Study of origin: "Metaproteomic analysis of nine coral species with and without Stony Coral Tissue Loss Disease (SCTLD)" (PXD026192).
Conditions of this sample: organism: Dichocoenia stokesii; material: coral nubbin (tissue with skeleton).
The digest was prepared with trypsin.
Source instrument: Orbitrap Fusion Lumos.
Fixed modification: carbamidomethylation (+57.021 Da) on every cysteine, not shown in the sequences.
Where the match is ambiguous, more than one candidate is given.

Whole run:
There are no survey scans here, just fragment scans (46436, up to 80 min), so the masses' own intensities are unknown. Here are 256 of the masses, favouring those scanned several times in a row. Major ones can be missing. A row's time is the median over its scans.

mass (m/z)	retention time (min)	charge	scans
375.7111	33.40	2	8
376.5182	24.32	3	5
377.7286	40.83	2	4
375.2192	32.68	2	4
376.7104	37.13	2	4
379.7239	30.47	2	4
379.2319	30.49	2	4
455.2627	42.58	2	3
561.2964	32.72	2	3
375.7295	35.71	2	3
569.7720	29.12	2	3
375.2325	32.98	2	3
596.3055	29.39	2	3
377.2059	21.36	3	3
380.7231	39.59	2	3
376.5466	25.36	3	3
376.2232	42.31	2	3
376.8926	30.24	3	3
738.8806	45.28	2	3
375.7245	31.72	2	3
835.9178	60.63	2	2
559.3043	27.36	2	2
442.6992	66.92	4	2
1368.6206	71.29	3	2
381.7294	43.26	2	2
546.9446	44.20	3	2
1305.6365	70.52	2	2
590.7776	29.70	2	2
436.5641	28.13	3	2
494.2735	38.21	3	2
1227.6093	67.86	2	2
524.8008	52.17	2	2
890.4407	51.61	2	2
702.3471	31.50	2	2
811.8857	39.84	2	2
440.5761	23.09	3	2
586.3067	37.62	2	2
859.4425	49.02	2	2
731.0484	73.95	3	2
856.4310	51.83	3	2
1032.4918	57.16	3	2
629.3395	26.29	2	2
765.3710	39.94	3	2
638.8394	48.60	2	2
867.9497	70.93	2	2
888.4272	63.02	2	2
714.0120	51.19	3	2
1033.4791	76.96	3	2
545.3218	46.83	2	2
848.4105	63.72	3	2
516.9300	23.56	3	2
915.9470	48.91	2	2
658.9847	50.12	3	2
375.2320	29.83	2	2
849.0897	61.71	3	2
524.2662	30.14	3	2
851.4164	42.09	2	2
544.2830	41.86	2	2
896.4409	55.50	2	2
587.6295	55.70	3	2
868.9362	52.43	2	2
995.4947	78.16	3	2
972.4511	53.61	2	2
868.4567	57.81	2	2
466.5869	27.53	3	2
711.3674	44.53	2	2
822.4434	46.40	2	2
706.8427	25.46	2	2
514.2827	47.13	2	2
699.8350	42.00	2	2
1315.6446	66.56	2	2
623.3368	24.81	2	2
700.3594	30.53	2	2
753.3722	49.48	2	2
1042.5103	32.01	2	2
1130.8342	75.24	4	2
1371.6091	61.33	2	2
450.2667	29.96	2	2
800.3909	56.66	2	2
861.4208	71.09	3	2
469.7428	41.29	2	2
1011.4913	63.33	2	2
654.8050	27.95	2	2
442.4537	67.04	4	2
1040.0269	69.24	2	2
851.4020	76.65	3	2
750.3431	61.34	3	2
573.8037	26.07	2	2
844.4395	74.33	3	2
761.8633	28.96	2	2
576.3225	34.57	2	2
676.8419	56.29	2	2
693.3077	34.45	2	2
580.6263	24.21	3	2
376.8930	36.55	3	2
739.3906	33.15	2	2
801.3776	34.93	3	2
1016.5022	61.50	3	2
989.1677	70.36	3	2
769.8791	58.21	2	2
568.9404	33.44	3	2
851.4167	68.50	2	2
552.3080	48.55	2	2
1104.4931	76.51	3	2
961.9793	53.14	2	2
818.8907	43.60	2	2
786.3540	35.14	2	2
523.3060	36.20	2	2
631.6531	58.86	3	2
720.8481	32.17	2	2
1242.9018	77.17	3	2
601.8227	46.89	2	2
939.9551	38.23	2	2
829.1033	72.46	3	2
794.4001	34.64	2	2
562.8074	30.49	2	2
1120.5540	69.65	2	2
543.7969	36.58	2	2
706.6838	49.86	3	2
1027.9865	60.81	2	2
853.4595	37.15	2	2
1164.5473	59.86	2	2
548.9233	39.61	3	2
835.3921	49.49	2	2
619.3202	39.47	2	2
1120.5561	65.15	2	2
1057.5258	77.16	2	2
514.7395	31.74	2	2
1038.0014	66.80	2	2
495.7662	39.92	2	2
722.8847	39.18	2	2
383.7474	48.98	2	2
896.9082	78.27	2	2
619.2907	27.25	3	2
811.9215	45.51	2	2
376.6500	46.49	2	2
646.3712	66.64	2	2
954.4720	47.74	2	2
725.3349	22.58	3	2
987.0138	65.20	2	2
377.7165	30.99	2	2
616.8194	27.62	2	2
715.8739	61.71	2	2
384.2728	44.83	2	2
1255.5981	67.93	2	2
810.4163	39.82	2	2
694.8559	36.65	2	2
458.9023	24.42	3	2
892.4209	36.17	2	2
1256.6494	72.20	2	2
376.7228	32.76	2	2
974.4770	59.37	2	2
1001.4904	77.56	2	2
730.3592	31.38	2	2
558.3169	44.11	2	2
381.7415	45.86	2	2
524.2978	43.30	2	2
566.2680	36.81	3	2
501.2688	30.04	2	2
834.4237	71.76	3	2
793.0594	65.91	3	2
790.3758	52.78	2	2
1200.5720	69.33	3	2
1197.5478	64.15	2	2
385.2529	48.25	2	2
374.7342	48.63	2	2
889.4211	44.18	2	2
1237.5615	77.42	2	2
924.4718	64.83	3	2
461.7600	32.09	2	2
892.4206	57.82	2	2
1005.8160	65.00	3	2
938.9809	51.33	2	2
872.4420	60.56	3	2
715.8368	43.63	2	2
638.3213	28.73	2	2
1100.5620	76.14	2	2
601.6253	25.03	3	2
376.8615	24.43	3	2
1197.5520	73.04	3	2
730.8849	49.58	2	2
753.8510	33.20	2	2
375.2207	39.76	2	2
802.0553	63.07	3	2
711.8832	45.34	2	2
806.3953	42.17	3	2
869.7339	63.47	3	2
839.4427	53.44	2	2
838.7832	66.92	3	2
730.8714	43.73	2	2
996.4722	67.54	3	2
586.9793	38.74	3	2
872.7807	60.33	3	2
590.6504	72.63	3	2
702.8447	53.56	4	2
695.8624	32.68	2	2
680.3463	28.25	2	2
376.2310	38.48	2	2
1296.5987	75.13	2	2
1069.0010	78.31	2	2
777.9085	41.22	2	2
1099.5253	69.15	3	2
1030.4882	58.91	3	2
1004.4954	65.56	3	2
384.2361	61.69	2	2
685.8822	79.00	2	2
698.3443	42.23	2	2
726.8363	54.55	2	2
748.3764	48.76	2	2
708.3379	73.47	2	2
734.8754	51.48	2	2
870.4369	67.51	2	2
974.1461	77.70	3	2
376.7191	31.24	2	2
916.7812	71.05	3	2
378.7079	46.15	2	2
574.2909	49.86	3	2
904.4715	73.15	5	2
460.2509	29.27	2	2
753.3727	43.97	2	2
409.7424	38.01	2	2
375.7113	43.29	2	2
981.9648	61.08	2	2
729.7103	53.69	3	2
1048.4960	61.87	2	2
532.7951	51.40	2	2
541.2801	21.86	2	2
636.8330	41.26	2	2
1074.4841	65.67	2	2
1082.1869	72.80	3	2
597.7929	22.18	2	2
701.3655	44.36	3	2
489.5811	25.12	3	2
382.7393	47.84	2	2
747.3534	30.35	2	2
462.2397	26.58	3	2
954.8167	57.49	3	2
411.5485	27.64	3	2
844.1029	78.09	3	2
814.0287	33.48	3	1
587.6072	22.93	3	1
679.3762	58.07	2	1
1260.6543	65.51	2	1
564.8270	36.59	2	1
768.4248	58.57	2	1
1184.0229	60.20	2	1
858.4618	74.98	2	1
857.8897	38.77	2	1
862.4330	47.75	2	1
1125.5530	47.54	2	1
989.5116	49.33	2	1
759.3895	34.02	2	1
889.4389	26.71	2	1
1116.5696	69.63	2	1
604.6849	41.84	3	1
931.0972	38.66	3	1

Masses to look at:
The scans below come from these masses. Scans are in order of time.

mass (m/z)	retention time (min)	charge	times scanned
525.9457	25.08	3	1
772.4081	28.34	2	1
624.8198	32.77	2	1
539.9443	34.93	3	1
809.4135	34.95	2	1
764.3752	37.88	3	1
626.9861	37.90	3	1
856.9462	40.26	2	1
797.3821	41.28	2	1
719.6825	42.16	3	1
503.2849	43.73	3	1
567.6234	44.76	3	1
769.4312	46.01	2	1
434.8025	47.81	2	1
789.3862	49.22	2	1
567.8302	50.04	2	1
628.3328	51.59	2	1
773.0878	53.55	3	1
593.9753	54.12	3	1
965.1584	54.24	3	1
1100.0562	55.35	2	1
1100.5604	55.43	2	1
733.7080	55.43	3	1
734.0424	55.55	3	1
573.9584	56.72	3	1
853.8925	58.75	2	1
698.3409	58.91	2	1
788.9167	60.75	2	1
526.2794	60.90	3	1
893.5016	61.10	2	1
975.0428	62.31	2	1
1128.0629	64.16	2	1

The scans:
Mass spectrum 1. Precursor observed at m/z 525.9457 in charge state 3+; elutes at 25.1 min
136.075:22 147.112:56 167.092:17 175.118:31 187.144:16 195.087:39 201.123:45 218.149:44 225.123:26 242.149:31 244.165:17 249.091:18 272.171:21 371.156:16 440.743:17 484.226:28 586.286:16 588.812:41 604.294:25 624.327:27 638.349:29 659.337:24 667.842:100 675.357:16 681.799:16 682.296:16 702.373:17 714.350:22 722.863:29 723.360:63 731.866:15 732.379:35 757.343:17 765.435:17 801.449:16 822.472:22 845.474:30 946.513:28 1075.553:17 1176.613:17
Marked peaks: 147.112: y1 +K, 218.149: y2 +A, 604.294: y5 +EQE, 732.379: y6 +K, 845.474: y7 +L, 946.513: y8 +T, 1075.553: y9 +E, 1176.613: y10 +T, 588.812: y10++, 624.327: y11++ +A, 667.842: y12++ +S, 731.866: y13++ +Q, 242.149: b2 +LQ, 201.123: y2-NH3, 586.286: y5-H2O, 659.337: y12-NH3++, 722.863: y13-H2O++, 723.360: y13-NH3++, 225.123: b2-NH3
Peptide: LQSATETLKEQEAK
P(correct): 99%

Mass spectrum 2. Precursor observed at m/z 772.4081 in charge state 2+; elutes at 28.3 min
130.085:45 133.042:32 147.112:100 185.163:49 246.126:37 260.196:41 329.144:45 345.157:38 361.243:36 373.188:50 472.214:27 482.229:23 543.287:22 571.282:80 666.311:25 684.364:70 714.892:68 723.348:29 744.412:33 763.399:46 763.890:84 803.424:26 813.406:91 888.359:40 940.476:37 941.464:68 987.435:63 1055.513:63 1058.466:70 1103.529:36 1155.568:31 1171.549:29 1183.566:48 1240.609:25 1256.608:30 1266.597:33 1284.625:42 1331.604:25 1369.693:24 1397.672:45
Marked peaks: 147.112: y1 +K, 260.196: y2 +L, 361.243: y3 +T, 714.892: y12++, 472.214: b4, 684.364: b6 +IV, 813.406: b7 +E, 941.464: b8 +Q, 1055.513: b9 +N, 1183.566: b10 +Q, 1284.625: b11 +T, 130.085: y1-NH3, 1266.597: b11-H2O, 1155.568: a10, 763.399: p-H2O++, 763.890: p-NH3++
Peptide: DREAIVEQNQTLK
P(correct): 95%

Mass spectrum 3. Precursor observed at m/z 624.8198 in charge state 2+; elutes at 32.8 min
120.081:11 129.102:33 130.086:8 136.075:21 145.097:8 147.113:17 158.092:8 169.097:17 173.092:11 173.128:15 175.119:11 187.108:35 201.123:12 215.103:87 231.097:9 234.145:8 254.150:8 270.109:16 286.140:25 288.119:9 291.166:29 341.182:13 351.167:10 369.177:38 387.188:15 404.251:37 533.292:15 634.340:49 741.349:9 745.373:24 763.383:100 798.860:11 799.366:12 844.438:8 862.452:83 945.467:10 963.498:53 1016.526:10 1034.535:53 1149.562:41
Marked peaks: 147.113: y1 +K, 234.145: y2 +S, 291.166: y3 +G, 404.251: y4 +L, 533.292: y5 +E, 634.340: y6 +T, 763.383: y7 +E, 862.452: y8 +V, 963.498: y9 +T, 1034.535: y10 +A, 1149.562: y11 +D, 215.103: b2 +VD, 286.140: b3 +A, 387.188: b4 +T, 129.102: y1-H2O, 130.086: y1-NH3, 745.373: y7-H2O, 844.438: y8-H2O, 1016.526: y10-H2O, 369.177: b4-H2O, 187.108: a2, 145.097: int AT-CO, 173.092: int AT, 173.128: int TV-CO, 201.123: int TV, 231.097: int ET, 270.109: int DAT-H2O, 288.119: int DAT
Peptide: VDATVETELGSK
P(correct): 99%

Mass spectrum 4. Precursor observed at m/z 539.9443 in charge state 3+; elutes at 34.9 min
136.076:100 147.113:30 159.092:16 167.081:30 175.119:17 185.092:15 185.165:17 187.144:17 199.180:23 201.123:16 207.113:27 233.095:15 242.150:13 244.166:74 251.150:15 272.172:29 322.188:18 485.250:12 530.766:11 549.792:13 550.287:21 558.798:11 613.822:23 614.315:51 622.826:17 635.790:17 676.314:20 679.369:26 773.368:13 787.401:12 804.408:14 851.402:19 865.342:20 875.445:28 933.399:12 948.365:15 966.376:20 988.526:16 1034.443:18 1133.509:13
Marked peaks: 147.113: y1 +K, 676.314: y6, 804.408: y7 +K, 875.445: y8 +A, 988.526: y9 +I, 558.798: y10++ +Q, 622.826: y11++ +Q, 679.369: y12++ +I, 201.123: y2-NH3, 549.792: y10-H2O++, 550.287: y10-NH3++, 613.822: y11-H2O++, 614.315: y11-NH3++, 233.095: a2
Peptide: EMIQQIAKEEEAAK
P(correct): 99%

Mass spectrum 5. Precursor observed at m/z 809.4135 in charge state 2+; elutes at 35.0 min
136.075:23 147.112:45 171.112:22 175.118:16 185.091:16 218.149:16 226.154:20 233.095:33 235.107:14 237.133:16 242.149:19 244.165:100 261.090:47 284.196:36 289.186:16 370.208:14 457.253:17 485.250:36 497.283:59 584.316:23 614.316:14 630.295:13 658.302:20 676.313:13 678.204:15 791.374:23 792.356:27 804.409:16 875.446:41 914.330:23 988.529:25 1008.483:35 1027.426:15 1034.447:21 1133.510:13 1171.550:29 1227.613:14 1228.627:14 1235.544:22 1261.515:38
The same neutral mass as scan 4, at another charge and at about the same time. The peaks in common include that scan's y1, y6, y7, y8 and y9.
Marked peaks: 147.112: y1 +K, 218.149: y2 +A, 289.186: y3 +A, 676.313: y6 +EEE, 804.409: y7 +K, 875.446: y8 +A, 988.529: y9 +I, 261.090: b2 +EM, 630.295: b5 +IQQ, 658.302: y6-H2O, 1227.613: y11-NH3, 614.316: y11-NH3++, 233.095: a2, 370.208: int IQQ, 1228.627: y11-NH3 isotope
Peptide: EMIQQIAKEEEAAK
P(correct): 99%

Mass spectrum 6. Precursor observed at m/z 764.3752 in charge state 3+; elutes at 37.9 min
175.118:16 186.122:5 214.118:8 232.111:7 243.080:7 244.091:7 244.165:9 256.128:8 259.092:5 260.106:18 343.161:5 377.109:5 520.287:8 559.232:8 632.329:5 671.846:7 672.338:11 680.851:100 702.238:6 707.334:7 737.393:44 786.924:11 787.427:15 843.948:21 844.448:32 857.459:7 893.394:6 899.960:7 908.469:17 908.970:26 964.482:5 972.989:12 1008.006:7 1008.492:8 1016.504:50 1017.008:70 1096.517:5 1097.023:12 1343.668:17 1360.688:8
Marked peaks: 175.118: y1 +R, 520.287: y4 +PFT, 632.329: y11++, 1360.688: y12 +P, 680.851: y12++, 737.393: y13++ +I, 786.924: y14++ +V, 843.948: y15++ +N, 908.469: y16++ +E, 972.989: y17++ +E, 1016.504: y18++ +S, 1096.517: y19++ +C, 260.106: b2 +VC, 857.459: y7-NH3, 1343.668: y12-NH3, 671.846: y12-H2O++, 672.338: y12-NH3++, 899.960: y16-NH3++, 964.482: y17-NH3++, 702.238: b6-NH3, 232.111: a2, 186.122: int NV-CO, 214.118: int NV, 244.091: int EN, 259.092: int EE, 343.161: int ENV, 377.109: int CSE, 787.427: y14++ isotope, 844.448: y15++ isotope, 908.970: y16++ isotope, 1017.008: y18++ isotope, 1097.023: y19++ isotope
Peptide: VCSEENVIPSSTNPTRPFTR
P(correct): 99%

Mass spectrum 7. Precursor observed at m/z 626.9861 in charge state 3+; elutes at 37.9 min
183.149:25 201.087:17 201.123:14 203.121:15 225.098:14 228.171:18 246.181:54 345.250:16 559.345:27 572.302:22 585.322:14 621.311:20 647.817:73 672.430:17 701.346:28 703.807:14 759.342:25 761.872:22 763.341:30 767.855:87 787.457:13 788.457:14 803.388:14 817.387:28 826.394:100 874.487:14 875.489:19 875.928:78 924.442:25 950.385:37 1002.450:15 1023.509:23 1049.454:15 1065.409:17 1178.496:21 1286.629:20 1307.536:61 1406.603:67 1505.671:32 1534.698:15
Marked peaks: 246.181: y2 +VK, 345.250: y3 +V, 647.817: y11++, 761.872: y13++ +ID, 826.394: y14++ +E, 875.928: y15++ +V, 228.171: b2 +KV, 585.322: b5 +EID, 1534.698: b13, 767.855: b13++, 817.387: b14++ +V, 759.342: b13-NH3++, 621.311: p-NH3+++
Peptide: KVEIDAREDSFQ(+0.98)DVVK
P(correct): 80%

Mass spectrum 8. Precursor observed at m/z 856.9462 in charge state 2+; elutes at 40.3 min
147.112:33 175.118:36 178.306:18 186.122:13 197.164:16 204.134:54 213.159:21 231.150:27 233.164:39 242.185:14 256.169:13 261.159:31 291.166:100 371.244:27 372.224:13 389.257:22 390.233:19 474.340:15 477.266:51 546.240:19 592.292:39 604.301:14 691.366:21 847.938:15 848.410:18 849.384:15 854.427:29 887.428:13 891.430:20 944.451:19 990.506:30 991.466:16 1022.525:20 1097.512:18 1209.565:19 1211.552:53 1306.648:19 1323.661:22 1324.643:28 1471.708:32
Marked peaks: 147.112: y1 +K, 204.134: y2 +G, 291.166: y3 +S, 390.233: y4 +V, 477.266: y5 +S, 592.292: y6 +D, 691.366: y7 +V, 854.427: y8 +Y, 1097.512: y10 +NE, 1211.552: y11 +N, 1324.643: y12 +I, 1471.708: y13 +F, 242.185: b2 +KL, 389.257: b3 +F, 1022.525: b8, 1323.661: b11 +VDS, 186.122: y2-H2O, 371.244: b3-H2O, 372.224: b3-NH3, 1306.648: b11-NH3, 847.938: p-H2O++, 233.164: int LF-CO, 261.159: int LF
Peptide: KLFINNEYVDSVSGK
P(correct): 99%

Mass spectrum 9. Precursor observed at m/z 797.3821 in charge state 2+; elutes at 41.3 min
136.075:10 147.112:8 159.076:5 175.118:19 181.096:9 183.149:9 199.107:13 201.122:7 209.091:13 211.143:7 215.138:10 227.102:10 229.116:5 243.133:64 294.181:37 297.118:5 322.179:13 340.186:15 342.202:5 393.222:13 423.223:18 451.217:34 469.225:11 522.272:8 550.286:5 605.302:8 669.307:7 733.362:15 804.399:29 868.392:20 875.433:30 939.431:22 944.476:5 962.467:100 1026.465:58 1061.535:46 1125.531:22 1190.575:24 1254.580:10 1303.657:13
Marked peaks: 175.118: y1 +R, 393.222: y3 +AF, 522.272: y4 +E, 669.307: y5 +M(+15.99), 868.392: y7 +AQ, 939.431: y8 +A, 1026.465: y9 +S, 1125.531: y10 +V, 1254.580: y11 +E, 227.102: b2 +EP, 340.186: b3 +L, 469.225: b4 +E, 605.302: y5-CH4SO, 733.362: y6-CH4SO, 804.399: y7-CH4SO, 875.433: y8-CH4SO, 962.467: y9-CH4SO, 1061.535: y10-CH4SO, 1190.575: y11-CH4SO, 1303.657: y12-CH4SO, 209.091: b2-H2O, 322.179: b3-H2O, 451.217: b4-H2O, 550.286: b5-H2O, 199.107: a2, 342.202: int LEV
Peptide: EPLEVSAAQM(+15.99)EAFR
P(correct): 99%

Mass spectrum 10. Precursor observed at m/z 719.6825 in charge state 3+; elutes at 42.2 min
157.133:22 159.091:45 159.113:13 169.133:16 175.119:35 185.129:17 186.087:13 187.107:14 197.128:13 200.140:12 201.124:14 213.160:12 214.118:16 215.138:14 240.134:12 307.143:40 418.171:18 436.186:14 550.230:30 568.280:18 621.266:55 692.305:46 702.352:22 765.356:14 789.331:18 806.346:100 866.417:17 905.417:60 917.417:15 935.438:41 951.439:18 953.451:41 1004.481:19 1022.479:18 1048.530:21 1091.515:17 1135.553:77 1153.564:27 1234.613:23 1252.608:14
Marked peaks: 307.143: y2 +CK, 436.186: y3 +E, 550.230: y4 +N, 621.266: y5 +A, 692.305: y6 +A, 806.346: y7 +N, 905.417: y8 +V, 1004.481: y9 +V, 1091.515: y10 +S, 1022.479: y19++, 185.129: b2 +LA, 866.417: b8, 953.451: b9 +S, 1153.564: b11 +IS, 418.171: y3-H2O, 935.438: b9-H2O, 1048.530: b10-H2O, 1135.553: b11-H2O, 568.280: b11-H2O++, 1234.613: b12-H2O, 157.133: a2, 159.113: int SV-CO, 186.087: int NA, 187.107: int SV, 201.124: int SI, 214.118: int VN, 159.091: imm(W)
Peptide: LAWVGHDSSISVVNAANECK
P(correct): 99%

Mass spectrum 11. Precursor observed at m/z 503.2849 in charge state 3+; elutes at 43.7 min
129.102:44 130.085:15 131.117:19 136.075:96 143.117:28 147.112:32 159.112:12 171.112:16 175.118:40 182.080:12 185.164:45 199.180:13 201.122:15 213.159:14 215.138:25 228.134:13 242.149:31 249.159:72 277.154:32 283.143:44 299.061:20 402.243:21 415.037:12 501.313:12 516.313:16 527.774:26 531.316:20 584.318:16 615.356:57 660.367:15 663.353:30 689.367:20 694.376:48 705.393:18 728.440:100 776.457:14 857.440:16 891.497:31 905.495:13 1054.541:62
Marked peaks: 147.112: y1 +K, 1054.541: y9, 527.774: y9++, 584.318: y10++ +I, 242.149: b2 +LQ, 129.102: y1-H2O, 130.085: y1-NH3, 689.367: y12-NH3++
Peptide: LQVISDFDKTLTK
P(correct): 90%

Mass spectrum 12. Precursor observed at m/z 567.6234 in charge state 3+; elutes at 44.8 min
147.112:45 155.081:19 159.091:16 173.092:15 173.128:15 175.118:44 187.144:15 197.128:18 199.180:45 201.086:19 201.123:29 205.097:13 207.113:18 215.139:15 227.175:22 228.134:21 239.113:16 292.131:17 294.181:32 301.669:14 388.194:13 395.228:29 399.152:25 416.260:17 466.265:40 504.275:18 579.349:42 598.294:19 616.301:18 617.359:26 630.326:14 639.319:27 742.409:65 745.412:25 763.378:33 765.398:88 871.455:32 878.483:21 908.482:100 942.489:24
Marked peaks: 147.112: y1 +K, 294.181: y2 +F, 395.228: y3 +T, 466.265: y4 +A, 579.349: y5 +L, 742.409: y6 +Y, 871.455: y7 +E, 942.489: y8 +A, 630.326: b5
Peptide: MKQELEAEYLATFK
P(correct): 99%

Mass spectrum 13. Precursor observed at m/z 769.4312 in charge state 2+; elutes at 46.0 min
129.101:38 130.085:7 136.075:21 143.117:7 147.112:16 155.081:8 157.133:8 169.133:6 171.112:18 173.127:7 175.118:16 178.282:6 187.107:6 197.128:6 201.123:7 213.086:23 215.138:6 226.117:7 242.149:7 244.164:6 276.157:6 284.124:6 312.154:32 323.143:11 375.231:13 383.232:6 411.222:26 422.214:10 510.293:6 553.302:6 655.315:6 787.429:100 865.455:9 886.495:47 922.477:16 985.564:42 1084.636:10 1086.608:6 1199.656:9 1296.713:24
Marked peaks: 175.118: y1 +R, 375.231: y3 +TV, 787.429: y7, 886.495: y8 +V, 985.564: y9 +V, 1084.636: y10 +V, 1199.656: y11 +D, 1296.713: y12 +P, 171.112: b2 +VA, 242.149: b3 +A, 553.302: b6 +PDV, 143.117: a2, 169.133: int VP-CO, 173.127: int TV-CO, 197.128: int VP, 201.123: int TV, 213.086: int PD, 284.124: int APD, 312.154: int PDV, 411.222: int PDVV, 510.293: int PDVVV
Peptide: VAAPDVVVPTVDTVR
P(correct): 99%

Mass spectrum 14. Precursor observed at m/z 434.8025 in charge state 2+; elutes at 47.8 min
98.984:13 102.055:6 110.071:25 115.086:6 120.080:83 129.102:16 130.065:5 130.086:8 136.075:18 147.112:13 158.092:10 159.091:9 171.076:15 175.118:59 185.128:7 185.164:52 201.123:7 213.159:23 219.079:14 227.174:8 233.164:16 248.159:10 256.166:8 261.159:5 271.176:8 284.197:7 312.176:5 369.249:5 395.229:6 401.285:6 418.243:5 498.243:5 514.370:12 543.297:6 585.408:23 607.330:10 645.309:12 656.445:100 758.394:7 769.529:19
Marked peaks: 175.118: y1 +R, 401.285: y3 +LL, 514.370: y4 +L, 585.408: y5 +A, 656.445: y6 +A, 769.529: y7 +L, 213.159: b2 +VL, 284.197: b3 +A, 158.092: y1-NH3, 271.176: y2-NH3, 185.164: a2, 185.128: int LA, 227.174: int LL, 256.166: int LAA, 369.249: int LAAL
Peptide: VLAALLLR
P(correct): 99%

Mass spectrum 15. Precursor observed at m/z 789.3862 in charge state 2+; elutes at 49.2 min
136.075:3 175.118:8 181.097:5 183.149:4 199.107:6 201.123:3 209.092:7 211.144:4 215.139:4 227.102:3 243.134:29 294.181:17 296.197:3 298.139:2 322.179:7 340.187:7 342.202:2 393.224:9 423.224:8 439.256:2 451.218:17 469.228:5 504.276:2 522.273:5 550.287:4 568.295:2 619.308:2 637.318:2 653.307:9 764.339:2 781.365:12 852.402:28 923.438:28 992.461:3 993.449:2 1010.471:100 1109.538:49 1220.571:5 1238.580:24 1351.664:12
Relative to scan 9, this peptide measures about 15.99 Da lighter. Recurring here: scan 9's b2, b3, b4, y1 and y3. Moved by the same mass: that scan's y5 to 653.307, y7 to 852.402, y8 to 923.438, y9 to 1010.471, y10 to 1109.538.
Marked peaks: 175.118: y1 +R, 393.224: y3 +AF, 653.307: y5 +ME, 781.365: y6 +Q, 852.402: y7 +A, 923.438: y8 +A, 1010.471: y9 +S, 1109.538: y10 +V, 1238.580: y11 +E, 1351.664: y12 +L, 227.102: b2 +EP, 340.187: b3 +L, 469.228: b4 +E, 568.295: b5 +V, 764.339: y6-NH3, 992.461: y9-H2O, 993.449: y9-NH3, 1220.571: y11-H2O, 209.092: b2-H2O, 322.179: b3-H2O, 451.218: b4-H2O, 550.287: b5-H2O, 637.318: b6-H2O, 199.107: a2, 183.149: int PL-CO, 211.144: int PL, 215.139: int LE-CO, 243.134: int LE, 342.202: int LEV, 439.256: int PLEV
Peptide: EPLEVSAAQMEAFR
P(correct): 99%

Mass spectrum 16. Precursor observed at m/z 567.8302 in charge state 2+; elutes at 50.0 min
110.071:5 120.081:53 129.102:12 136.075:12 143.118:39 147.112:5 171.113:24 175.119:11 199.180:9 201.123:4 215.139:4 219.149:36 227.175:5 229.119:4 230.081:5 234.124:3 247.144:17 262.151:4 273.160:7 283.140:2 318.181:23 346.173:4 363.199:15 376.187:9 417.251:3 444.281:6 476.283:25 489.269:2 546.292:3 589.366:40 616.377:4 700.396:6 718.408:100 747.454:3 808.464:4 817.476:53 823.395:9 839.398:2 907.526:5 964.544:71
Marked peaks: 175.119: y1 +R, 262.151: y2 +S, 363.199: y3 +T, 476.283: y4 +L, 589.366: y5 +I, 718.408: y6 +E, 817.476: y7 +V, 964.544: y8 +F, 171.113: b2 +AV, 318.181: b3 +F, 417.251: b4 +V, 546.292: b5 +E, 346.173: y3-NH3, 700.396: y6-H2O, 143.118: a2, 199.180: int IL-CO, 201.123: int VE-CO, 215.139: int LT, 219.149: int VF-CO, 227.175: int IL, 229.119: int VE, 247.144: int VF, 376.187: int FVE, 489.269: int FVEI, 120.081: imm(F)
Peptide: AVFVEILTSR
P(correct): 99%

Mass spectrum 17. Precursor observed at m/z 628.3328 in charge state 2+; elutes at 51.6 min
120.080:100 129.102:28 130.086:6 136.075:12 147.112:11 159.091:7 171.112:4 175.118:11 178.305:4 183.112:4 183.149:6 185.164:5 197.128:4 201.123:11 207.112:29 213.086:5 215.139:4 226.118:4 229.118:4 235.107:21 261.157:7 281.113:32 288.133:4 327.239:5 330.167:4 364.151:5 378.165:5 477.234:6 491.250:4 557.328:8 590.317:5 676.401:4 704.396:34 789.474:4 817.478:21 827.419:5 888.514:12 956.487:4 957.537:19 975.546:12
Marked peaks: 281.113: y2 +FD, 327.239: b3 +KVV, 557.328: b5 +TE, 704.396: b6 +F, 817.478: b7 +I, 888.514: b8 +A, 975.546: b9 +S, 957.537: b9-H2O, 676.401: a6, 183.112: int VT-H2O, 201.123: int VT, 207.112: int SF-CO, 235.107: int SF, 261.157: int FI, 330.167: int VTE, 378.165: int TEF, 477.234: int VTEF, 491.250: int TEFI, 120.080: imm(F)
Peptide: KVVTEFIASFD
P(correct): 99%

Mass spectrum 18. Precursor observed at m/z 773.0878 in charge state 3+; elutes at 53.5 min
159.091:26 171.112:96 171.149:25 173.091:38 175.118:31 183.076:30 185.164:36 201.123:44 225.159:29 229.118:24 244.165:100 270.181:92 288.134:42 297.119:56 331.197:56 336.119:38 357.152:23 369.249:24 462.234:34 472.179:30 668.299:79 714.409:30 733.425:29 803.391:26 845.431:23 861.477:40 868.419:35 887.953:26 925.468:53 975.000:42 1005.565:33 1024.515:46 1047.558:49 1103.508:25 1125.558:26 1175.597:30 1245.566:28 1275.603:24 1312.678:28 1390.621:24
Marked peaks: 244.165: y2 +PK, 331.197: y3 +S, 714.409: y7, 861.477: y8 +F, 1047.558: y9 +W, 1312.678: y11 +HQ, 925.468: y16++, 975.000: y17++ +V, 171.112: b2 +VA, 270.181: b3 +V, 369.249: b4 +V, 1005.565: b10, 887.953: b16++, 159.091: imm(W)
Peptide: VAVVVSHELAHQWFGNIVSPK
P(correct): 99%

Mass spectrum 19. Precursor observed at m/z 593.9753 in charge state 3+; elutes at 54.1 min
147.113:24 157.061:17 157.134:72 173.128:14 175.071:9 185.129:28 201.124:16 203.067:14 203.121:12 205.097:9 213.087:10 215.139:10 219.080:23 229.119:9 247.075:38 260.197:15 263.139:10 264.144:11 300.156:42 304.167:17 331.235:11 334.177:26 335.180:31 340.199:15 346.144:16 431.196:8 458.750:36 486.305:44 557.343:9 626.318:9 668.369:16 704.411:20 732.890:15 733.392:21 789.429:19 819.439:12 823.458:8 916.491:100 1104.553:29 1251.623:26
Marked peaks: 147.113: y1 +K, 260.197: y2 +L, 823.458: y7, 668.369: y11++, 732.890: y12++ +E, 789.429: y13++ +L, 203.067: b2 +SD, 175.071: a2, 733.392: y12++ isotope
Peptide: SDLEQRVEFLESSLK
P(correct): 99%

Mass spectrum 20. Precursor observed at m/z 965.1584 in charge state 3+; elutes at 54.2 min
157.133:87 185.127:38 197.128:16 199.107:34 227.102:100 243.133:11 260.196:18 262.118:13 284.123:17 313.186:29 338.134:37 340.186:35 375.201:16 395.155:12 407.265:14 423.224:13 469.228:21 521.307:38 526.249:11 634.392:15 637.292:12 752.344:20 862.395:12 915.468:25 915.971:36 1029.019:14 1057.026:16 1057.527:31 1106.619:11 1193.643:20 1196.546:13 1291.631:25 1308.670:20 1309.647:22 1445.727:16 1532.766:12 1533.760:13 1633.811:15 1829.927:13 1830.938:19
Marked peaks: 260.196: y2 +IK, 407.265: y3 +F, 521.307: y4 +N, 634.392: y5 +I, 1106.619: y10, 1193.643: y11 +S, 1308.670: y12 +D, 1445.727: y13 +H, 1532.766: y14 +S, 1633.811: y15 +T, 1829.927: y17 +PV, 915.468: y17++, 1057.026: y20++ +GPE, 185.127: b2 +AI, 313.186: b3 +Q, 157.133: a2, 197.128: int PV, 199.107: int PE-CO, 227.102: int PE, 243.133: int EL, 262.118: int NF, 284.123: int EGP, 340.186: int PEL, 375.201: int INF, 423.224: int PEPV, 469.228: int PELE, 526.249: int PELEG, 637.292: int PVTSHD, 915.971: y17++ isotope, 1057.527: y20++ isotope, 1533.760: y14 isotope, 1830.938: y17 isotope
Peptide: AIQPELEGPEPVTSHDSSTNGLINFIK
P(correct): 99%

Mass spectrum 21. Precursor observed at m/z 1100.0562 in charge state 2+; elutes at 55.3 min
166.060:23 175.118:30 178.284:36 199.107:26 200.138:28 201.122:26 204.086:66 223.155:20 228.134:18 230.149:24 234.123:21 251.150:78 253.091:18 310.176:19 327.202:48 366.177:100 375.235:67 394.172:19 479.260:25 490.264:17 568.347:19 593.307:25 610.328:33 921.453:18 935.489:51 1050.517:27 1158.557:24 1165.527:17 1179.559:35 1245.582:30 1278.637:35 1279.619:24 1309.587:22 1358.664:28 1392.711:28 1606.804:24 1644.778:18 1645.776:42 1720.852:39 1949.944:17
Marked peaks: 175.118: y1 +R, 375.235: y3 +SL, 490.264: y4 +D, 935.489: y8, 1050.517: y9 +D, 1179.559: y10 +E, 1278.637: y11 +V, 1606.804: y14 +SQL, 1720.852: y15 +N, 251.150: b2 +LH, 366.177: b3 +D, 479.260: b4 +I, 593.307: b5 +N, 223.155: a2, 200.138: int IN-CO, 201.122: int SL, 228.134: int IN, 253.091: int HD
Peptide: LHDINSQLVEDQGFLDSLR
P(correct): 99%

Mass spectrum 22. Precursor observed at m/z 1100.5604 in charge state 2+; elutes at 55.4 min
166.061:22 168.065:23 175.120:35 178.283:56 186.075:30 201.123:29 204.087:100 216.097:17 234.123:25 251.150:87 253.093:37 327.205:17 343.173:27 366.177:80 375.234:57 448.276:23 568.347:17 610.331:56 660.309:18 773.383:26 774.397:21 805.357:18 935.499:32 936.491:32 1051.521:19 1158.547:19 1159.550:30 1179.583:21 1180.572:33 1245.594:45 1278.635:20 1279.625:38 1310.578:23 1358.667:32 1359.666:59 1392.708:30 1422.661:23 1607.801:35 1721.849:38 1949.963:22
Relative to scan 21, the neutral mass is about 1.01 Da heavier. Recurring here: that scan's b2, b3, y1 and y3. Shifted by that mass: that scan's y8 to 936.491, y9 to 1051.521, y10 to 1180.572, y11 to 1279.625, y14 to 1607.801.
Marked peaks: 175.120: y1 +R, 375.234: y3 +SL, 936.491: y8, 1051.521: y9 +D, 1180.572: y10 +E, 1279.625: y11 +V, 1392.708: y12 +L, 1607.801: y14 +SQ, 1721.849: y15 +N, 1949.963: y17 +DI, 251.150: b2 +LH, 366.177: b3 +D
Peptide: LHDINSQLVEDQ(+0.98)GFLDSLR
P(correct): 75%
Alternatives: LHDINSQLVEDQGFLDSLR at M+1 (5%); LHDINSQ(+0.98)LVEDQGFLDSLR (5%)

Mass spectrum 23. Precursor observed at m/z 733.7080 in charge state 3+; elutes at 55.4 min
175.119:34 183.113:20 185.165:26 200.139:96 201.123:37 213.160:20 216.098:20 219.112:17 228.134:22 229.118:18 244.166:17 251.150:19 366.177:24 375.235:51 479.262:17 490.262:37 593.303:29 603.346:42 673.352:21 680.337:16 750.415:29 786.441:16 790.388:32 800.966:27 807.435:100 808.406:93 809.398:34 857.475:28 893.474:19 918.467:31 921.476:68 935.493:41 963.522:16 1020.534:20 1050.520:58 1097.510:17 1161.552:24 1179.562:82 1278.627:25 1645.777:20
Same neutral mass as scan 21, at another charge and at about the same time. The peaks in common include scan 21's b5, y1, y3, y4, y8, y9, y10 and y11.
Marked peaks: 175.119: y1 +R, 375.235: y3 +SL, 490.262: y4 +D, 603.346: y5 +L, 750.415: y6 +F, 807.435: y7 +G, 935.493: y8 +Q, 1050.520: y9 +D, 1179.562: y10 +E, 1278.627: y11 +V, 251.150: b2 +LH, 366.177: b3 +D, 479.262: b4 +I, 593.303: b5 +N, 680.337: b6 +S, 921.476: b8 +QL, 918.467: y8-NH3, 1161.552: y10-H2O, 790.388: b7-H2O, 183.113: int SL-H2O, 185.165: int LV-CO, 200.139: int IN-CO, 201.123: int SL, 213.160: int LV, 216.098: int SQ, 228.134: int IN, 229.118: int DI
Peptide: LHDINSQLVEDQGFLDSLR
P(correct): 99%

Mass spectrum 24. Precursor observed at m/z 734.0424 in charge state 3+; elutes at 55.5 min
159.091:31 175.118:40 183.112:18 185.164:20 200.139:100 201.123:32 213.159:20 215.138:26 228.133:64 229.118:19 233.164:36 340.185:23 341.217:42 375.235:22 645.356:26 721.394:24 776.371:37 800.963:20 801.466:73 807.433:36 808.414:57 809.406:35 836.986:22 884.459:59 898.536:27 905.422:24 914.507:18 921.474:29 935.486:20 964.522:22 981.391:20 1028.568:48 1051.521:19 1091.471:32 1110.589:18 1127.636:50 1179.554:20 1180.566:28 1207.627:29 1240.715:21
Marked peaks: 175.118: y1 +R, 375.235: y3 +SL, 807.433: y7, 935.486: y8 +Q, 1179.554: y10 +ED, 921.474: b8, 1180.566: y10 isotope
Peptide: LHDINSQLVEDQGFLDSLR at M+1
P(correct): 90%

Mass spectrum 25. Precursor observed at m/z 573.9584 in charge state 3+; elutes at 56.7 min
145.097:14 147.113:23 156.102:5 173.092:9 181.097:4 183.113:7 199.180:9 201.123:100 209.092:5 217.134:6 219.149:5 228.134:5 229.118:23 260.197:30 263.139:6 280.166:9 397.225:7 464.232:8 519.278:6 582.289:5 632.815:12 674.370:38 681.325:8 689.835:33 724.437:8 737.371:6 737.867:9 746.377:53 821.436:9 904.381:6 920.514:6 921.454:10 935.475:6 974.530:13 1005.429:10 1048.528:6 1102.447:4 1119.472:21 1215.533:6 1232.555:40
Marked peaks: none
Peptide: no peptide assigned

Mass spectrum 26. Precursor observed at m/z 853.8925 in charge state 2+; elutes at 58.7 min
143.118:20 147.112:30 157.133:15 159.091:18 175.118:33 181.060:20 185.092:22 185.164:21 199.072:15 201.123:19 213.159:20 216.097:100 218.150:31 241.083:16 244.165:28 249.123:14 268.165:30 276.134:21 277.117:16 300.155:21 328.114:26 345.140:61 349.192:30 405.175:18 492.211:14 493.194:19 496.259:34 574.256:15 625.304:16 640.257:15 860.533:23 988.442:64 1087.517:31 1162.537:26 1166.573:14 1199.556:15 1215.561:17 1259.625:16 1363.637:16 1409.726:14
Marked peaks: none
Peptide: no reliable match

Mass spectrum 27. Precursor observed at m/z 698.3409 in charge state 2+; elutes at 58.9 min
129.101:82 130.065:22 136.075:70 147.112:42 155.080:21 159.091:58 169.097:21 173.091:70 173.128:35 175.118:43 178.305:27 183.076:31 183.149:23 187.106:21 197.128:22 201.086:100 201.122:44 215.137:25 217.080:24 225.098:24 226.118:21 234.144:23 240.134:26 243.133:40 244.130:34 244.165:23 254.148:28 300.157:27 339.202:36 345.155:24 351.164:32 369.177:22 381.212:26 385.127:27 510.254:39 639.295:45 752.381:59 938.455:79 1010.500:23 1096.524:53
Marked peaks: 147.112: y1 +K, 234.144: y2 +S, 381.212: y3 +F, 510.254: y4 +E, 639.295: y5 +E, 752.381: y6 +L, 938.455: y7 +W, 1096.524: y9 +SA, 201.086: b2 +EA, 300.157: b3 +V, 129.101: y1-H2O, 183.076: b2-H2O, 369.177: b4-H2O, 173.091: a2, 169.097: int VS-H2O, 187.106: int VS, 215.137: int LE-CO, 243.133: int LE, 345.155: int SAW, 159.091: imm(W)
Peptide: EAVSAWLEEFSK
P(correct): 99%

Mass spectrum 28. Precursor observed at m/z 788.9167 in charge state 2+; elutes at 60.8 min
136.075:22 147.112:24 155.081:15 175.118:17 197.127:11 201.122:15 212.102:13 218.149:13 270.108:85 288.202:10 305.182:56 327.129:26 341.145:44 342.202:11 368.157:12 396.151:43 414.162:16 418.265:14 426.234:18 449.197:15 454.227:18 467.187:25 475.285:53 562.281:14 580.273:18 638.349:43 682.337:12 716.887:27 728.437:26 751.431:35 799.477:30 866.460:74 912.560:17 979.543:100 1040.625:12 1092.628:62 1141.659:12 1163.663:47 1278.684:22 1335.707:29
Marked peaks: 147.112: y1 +K, 218.149: y2 +A, 305.182: y3 +S, 418.265: y4 +I, 475.285: y5 +G, 638.349: y6 +Y, 751.431: y7 +L, 866.460: y8 +D, 979.543: y9 +L, 1092.628: y10 +L, 1163.663: y11 +A, 1278.684: y12 +D, 1335.707: y13 +G, 716.887: y14++ +P, 414.162: b5, 201.122: y2-NH3, 396.151: b5-H2O, 467.187: b6-H2O, 580.273: b7-H2O, 155.081: int GP, 212.102: int GPG, 270.108: int PGD, 327.129: int GPGD, 341.145: int PGDA, 342.202: int LLD, 454.227: int PGDAL, 136.075: imm(Y)
Peptide: SGPGDALLDLYGISAK
P(correct): 99%

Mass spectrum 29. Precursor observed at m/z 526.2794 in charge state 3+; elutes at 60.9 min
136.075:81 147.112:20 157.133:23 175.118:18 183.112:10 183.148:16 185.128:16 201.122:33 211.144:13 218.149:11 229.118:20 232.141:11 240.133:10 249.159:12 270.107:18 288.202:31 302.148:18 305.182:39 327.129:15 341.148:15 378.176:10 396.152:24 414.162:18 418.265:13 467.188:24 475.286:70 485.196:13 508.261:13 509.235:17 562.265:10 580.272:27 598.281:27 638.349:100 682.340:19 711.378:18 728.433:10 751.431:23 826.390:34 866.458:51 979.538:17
The same neutral mass as scan 28, at another charge and at about the same time. Shared peaks include that scan's y2, y3, y4, y5, y6, y7, y8 and y9.
Marked peaks: 147.112: y1 +K, 218.149: y2 +A, 305.182: y3 +S, 418.265: y4 +I, 475.286: y5 +G, 638.349: y6 +Y, 751.431: y7 +L, 866.458: y8 +D, 979.538: y9 +L, 414.162: b5, 485.196: b6 +A, 598.281: b7 +L, 826.390: b9 +LD, 201.122: y2-NH3, 396.152: b5-H2O, 467.188: b6-H2O, 580.272: b7-H2O, 157.133: int AL-CO, 185.128: int AL, 229.118: int LD, 270.107: int PGD, 327.129: int GPGD, 136.075: imm(Y)
Peptide: SGPGDALLDLYGISAK
P(correct): 99%

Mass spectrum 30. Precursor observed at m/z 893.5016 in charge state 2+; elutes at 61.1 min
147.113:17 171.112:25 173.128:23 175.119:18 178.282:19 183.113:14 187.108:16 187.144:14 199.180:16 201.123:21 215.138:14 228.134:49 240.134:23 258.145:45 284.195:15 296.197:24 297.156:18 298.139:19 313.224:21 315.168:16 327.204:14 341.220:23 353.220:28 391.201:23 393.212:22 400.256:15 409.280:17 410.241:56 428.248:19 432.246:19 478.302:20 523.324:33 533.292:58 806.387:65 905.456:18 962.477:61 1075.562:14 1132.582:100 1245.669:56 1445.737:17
Marked peaks: 147.113: y1 +K, 432.246: y4 +GVE, 533.292: y5 +T, 806.387: y8 +GTD, 905.456: y9 +V, 962.477: y10 +G, 1075.562: y11 +L, 1132.582: y12 +G, 1245.669: y13 +I, 171.112: b2 +GL, 228.134: b3 +G, 341.220: b4 +L, 428.248: b5 +S, 258.145: y2-H2O, 410.241: b5-H2O, 523.324: b6-H2O, 313.224: a4, 400.256: a5, 173.128: int LS-CO, 183.113: int LS-H2O, 201.123: int LS, 284.195: int LGL, 315.168: int GVGT, 327.204: int GLGV
Peptide: GLGLSIIGLGVGTDTGVEK
P(correct): 99%

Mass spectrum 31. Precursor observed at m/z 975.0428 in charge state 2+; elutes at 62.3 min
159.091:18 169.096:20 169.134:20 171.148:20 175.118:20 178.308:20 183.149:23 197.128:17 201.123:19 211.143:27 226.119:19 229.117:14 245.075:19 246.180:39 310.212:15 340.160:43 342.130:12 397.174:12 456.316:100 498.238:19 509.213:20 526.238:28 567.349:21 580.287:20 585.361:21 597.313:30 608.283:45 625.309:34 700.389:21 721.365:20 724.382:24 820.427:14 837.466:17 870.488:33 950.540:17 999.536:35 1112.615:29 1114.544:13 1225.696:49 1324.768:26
Marked peaks: 246.180: y2 +VK, 456.316: y4 +PI, 585.361: y5 +E, 700.389: y6 +D, 870.488: y8 +GI, 999.536: y9 +E, 1112.615: y10 +I, 1225.696: y11 +L, 1324.768: y12 +V, 197.128: b2 +VP, 625.309: b6, 724.382: b7 +V, 837.466: b8 +L, 950.540: b9 +I, 567.349: y5-H2O, 608.283: b6-NH3, 820.427: b8-NH3, 169.134: a2, 597.313: a6, 169.096: int PA, 183.149: int PI-CO, 201.123: int ID-CO, 211.143: int PI, 226.119: int PAG, 229.117: int ID, 245.075: int DE, 310.212: int PIV, 340.160: int PAGN, 342.130: int DEP, 526.238: int PAGNW, 159.091: imm(W)
Peptide: VPAGNWVLIEGIDEPIVK
P(correct): 99%

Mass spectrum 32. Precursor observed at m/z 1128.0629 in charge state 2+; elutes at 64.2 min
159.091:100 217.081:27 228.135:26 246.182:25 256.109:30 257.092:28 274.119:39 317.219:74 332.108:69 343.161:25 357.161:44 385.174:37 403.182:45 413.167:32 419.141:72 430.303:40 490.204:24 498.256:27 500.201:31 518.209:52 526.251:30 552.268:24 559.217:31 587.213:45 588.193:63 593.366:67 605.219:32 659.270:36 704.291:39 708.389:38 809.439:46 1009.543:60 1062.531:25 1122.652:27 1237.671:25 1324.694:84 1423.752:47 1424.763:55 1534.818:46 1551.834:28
Marked peaks: 246.182: y2 +VK, 317.219: y3 +A, 430.303: y4 +I, 593.366: y5 +Y, 708.389: y6 +D, 809.439: y7 +T, 1009.543: y9 +SL, 1122.652: y10 +I, 1237.671: y11 +D, 1324.694: y12 +S, 1423.752: y13 +V, 1551.834: y14 +Q, 274.119: b2 +WS, 605.219: b5 +TDD, 704.291: b6 +V, 1534.818: y14-NH3, 256.109: b2-H2O, 357.161: b3-H2O, 587.213: b5-H2O, 217.081: int TD, 228.135: int VQ, 332.108: int TDD, 343.161: int DVQ, 403.182: int SDIS, 419.141: int STDD, 159.091: imm(W), 1424.763: y13 isotope
Peptide: WSTDDVQVSDISLTDYIAVK
P(correct): 99%

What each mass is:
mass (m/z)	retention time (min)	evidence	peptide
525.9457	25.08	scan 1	LQSATETLKEQEAK
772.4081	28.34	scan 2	DREAIVEQNQTLK
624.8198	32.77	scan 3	VDATVETELGSK
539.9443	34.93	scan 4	EMIQQIAKEEEAAK
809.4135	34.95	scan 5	EMIQQIAKEEEAAK
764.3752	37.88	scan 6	VCSEENVIPSSTNPTRPFTR
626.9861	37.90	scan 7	KVEIDAREDSFQ(+0.98)DVVK (uncertain)
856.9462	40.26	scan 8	KLFINNEYVDSVSGK
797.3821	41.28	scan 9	EPLEVSAAQM(+15.99)EAFR
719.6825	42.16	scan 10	LAWVGHDSSISVVNAANECK
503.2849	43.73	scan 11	LQVISDFDKTLTK
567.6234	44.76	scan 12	MKQELEAEYLATFK
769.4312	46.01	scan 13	VAAPDVVVPTVDTVR
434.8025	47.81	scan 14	VLAALLLR
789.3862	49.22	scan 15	EPLEVSAAQMEAFR
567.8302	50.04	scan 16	AVFVEILTSR
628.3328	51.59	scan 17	KVVTEFIASFD
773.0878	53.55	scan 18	VAVVVSHELAHQWFGNIVSPK
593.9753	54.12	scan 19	SDLEQRVEFLESSLK
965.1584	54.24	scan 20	AIQPELEGPEPVTSHDSSTNGLINFIK
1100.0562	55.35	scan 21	LHDINSQLVEDQGFLDSLR
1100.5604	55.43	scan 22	LHDINSQLVEDQ(+0.98)GFLDSLR (uncertain)
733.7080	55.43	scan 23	LHDINSQLVEDQGFLDSLR
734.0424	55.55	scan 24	LHDINSQLVEDQGFLDSLR at M+1
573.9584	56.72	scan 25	not assigned
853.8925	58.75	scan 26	not assigned
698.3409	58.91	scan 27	EAVSAWLEEFSK
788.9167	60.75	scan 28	SGPGDALLDLYGISAK
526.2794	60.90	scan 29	SGPGDALLDLYGISAK
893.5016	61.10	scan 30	GLGLSIIGLGVGTDTGVEK
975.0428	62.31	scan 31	VPAGNWVLIEGIDEPIVK
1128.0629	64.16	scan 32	WSTDDVQVSDISLTDYIAVK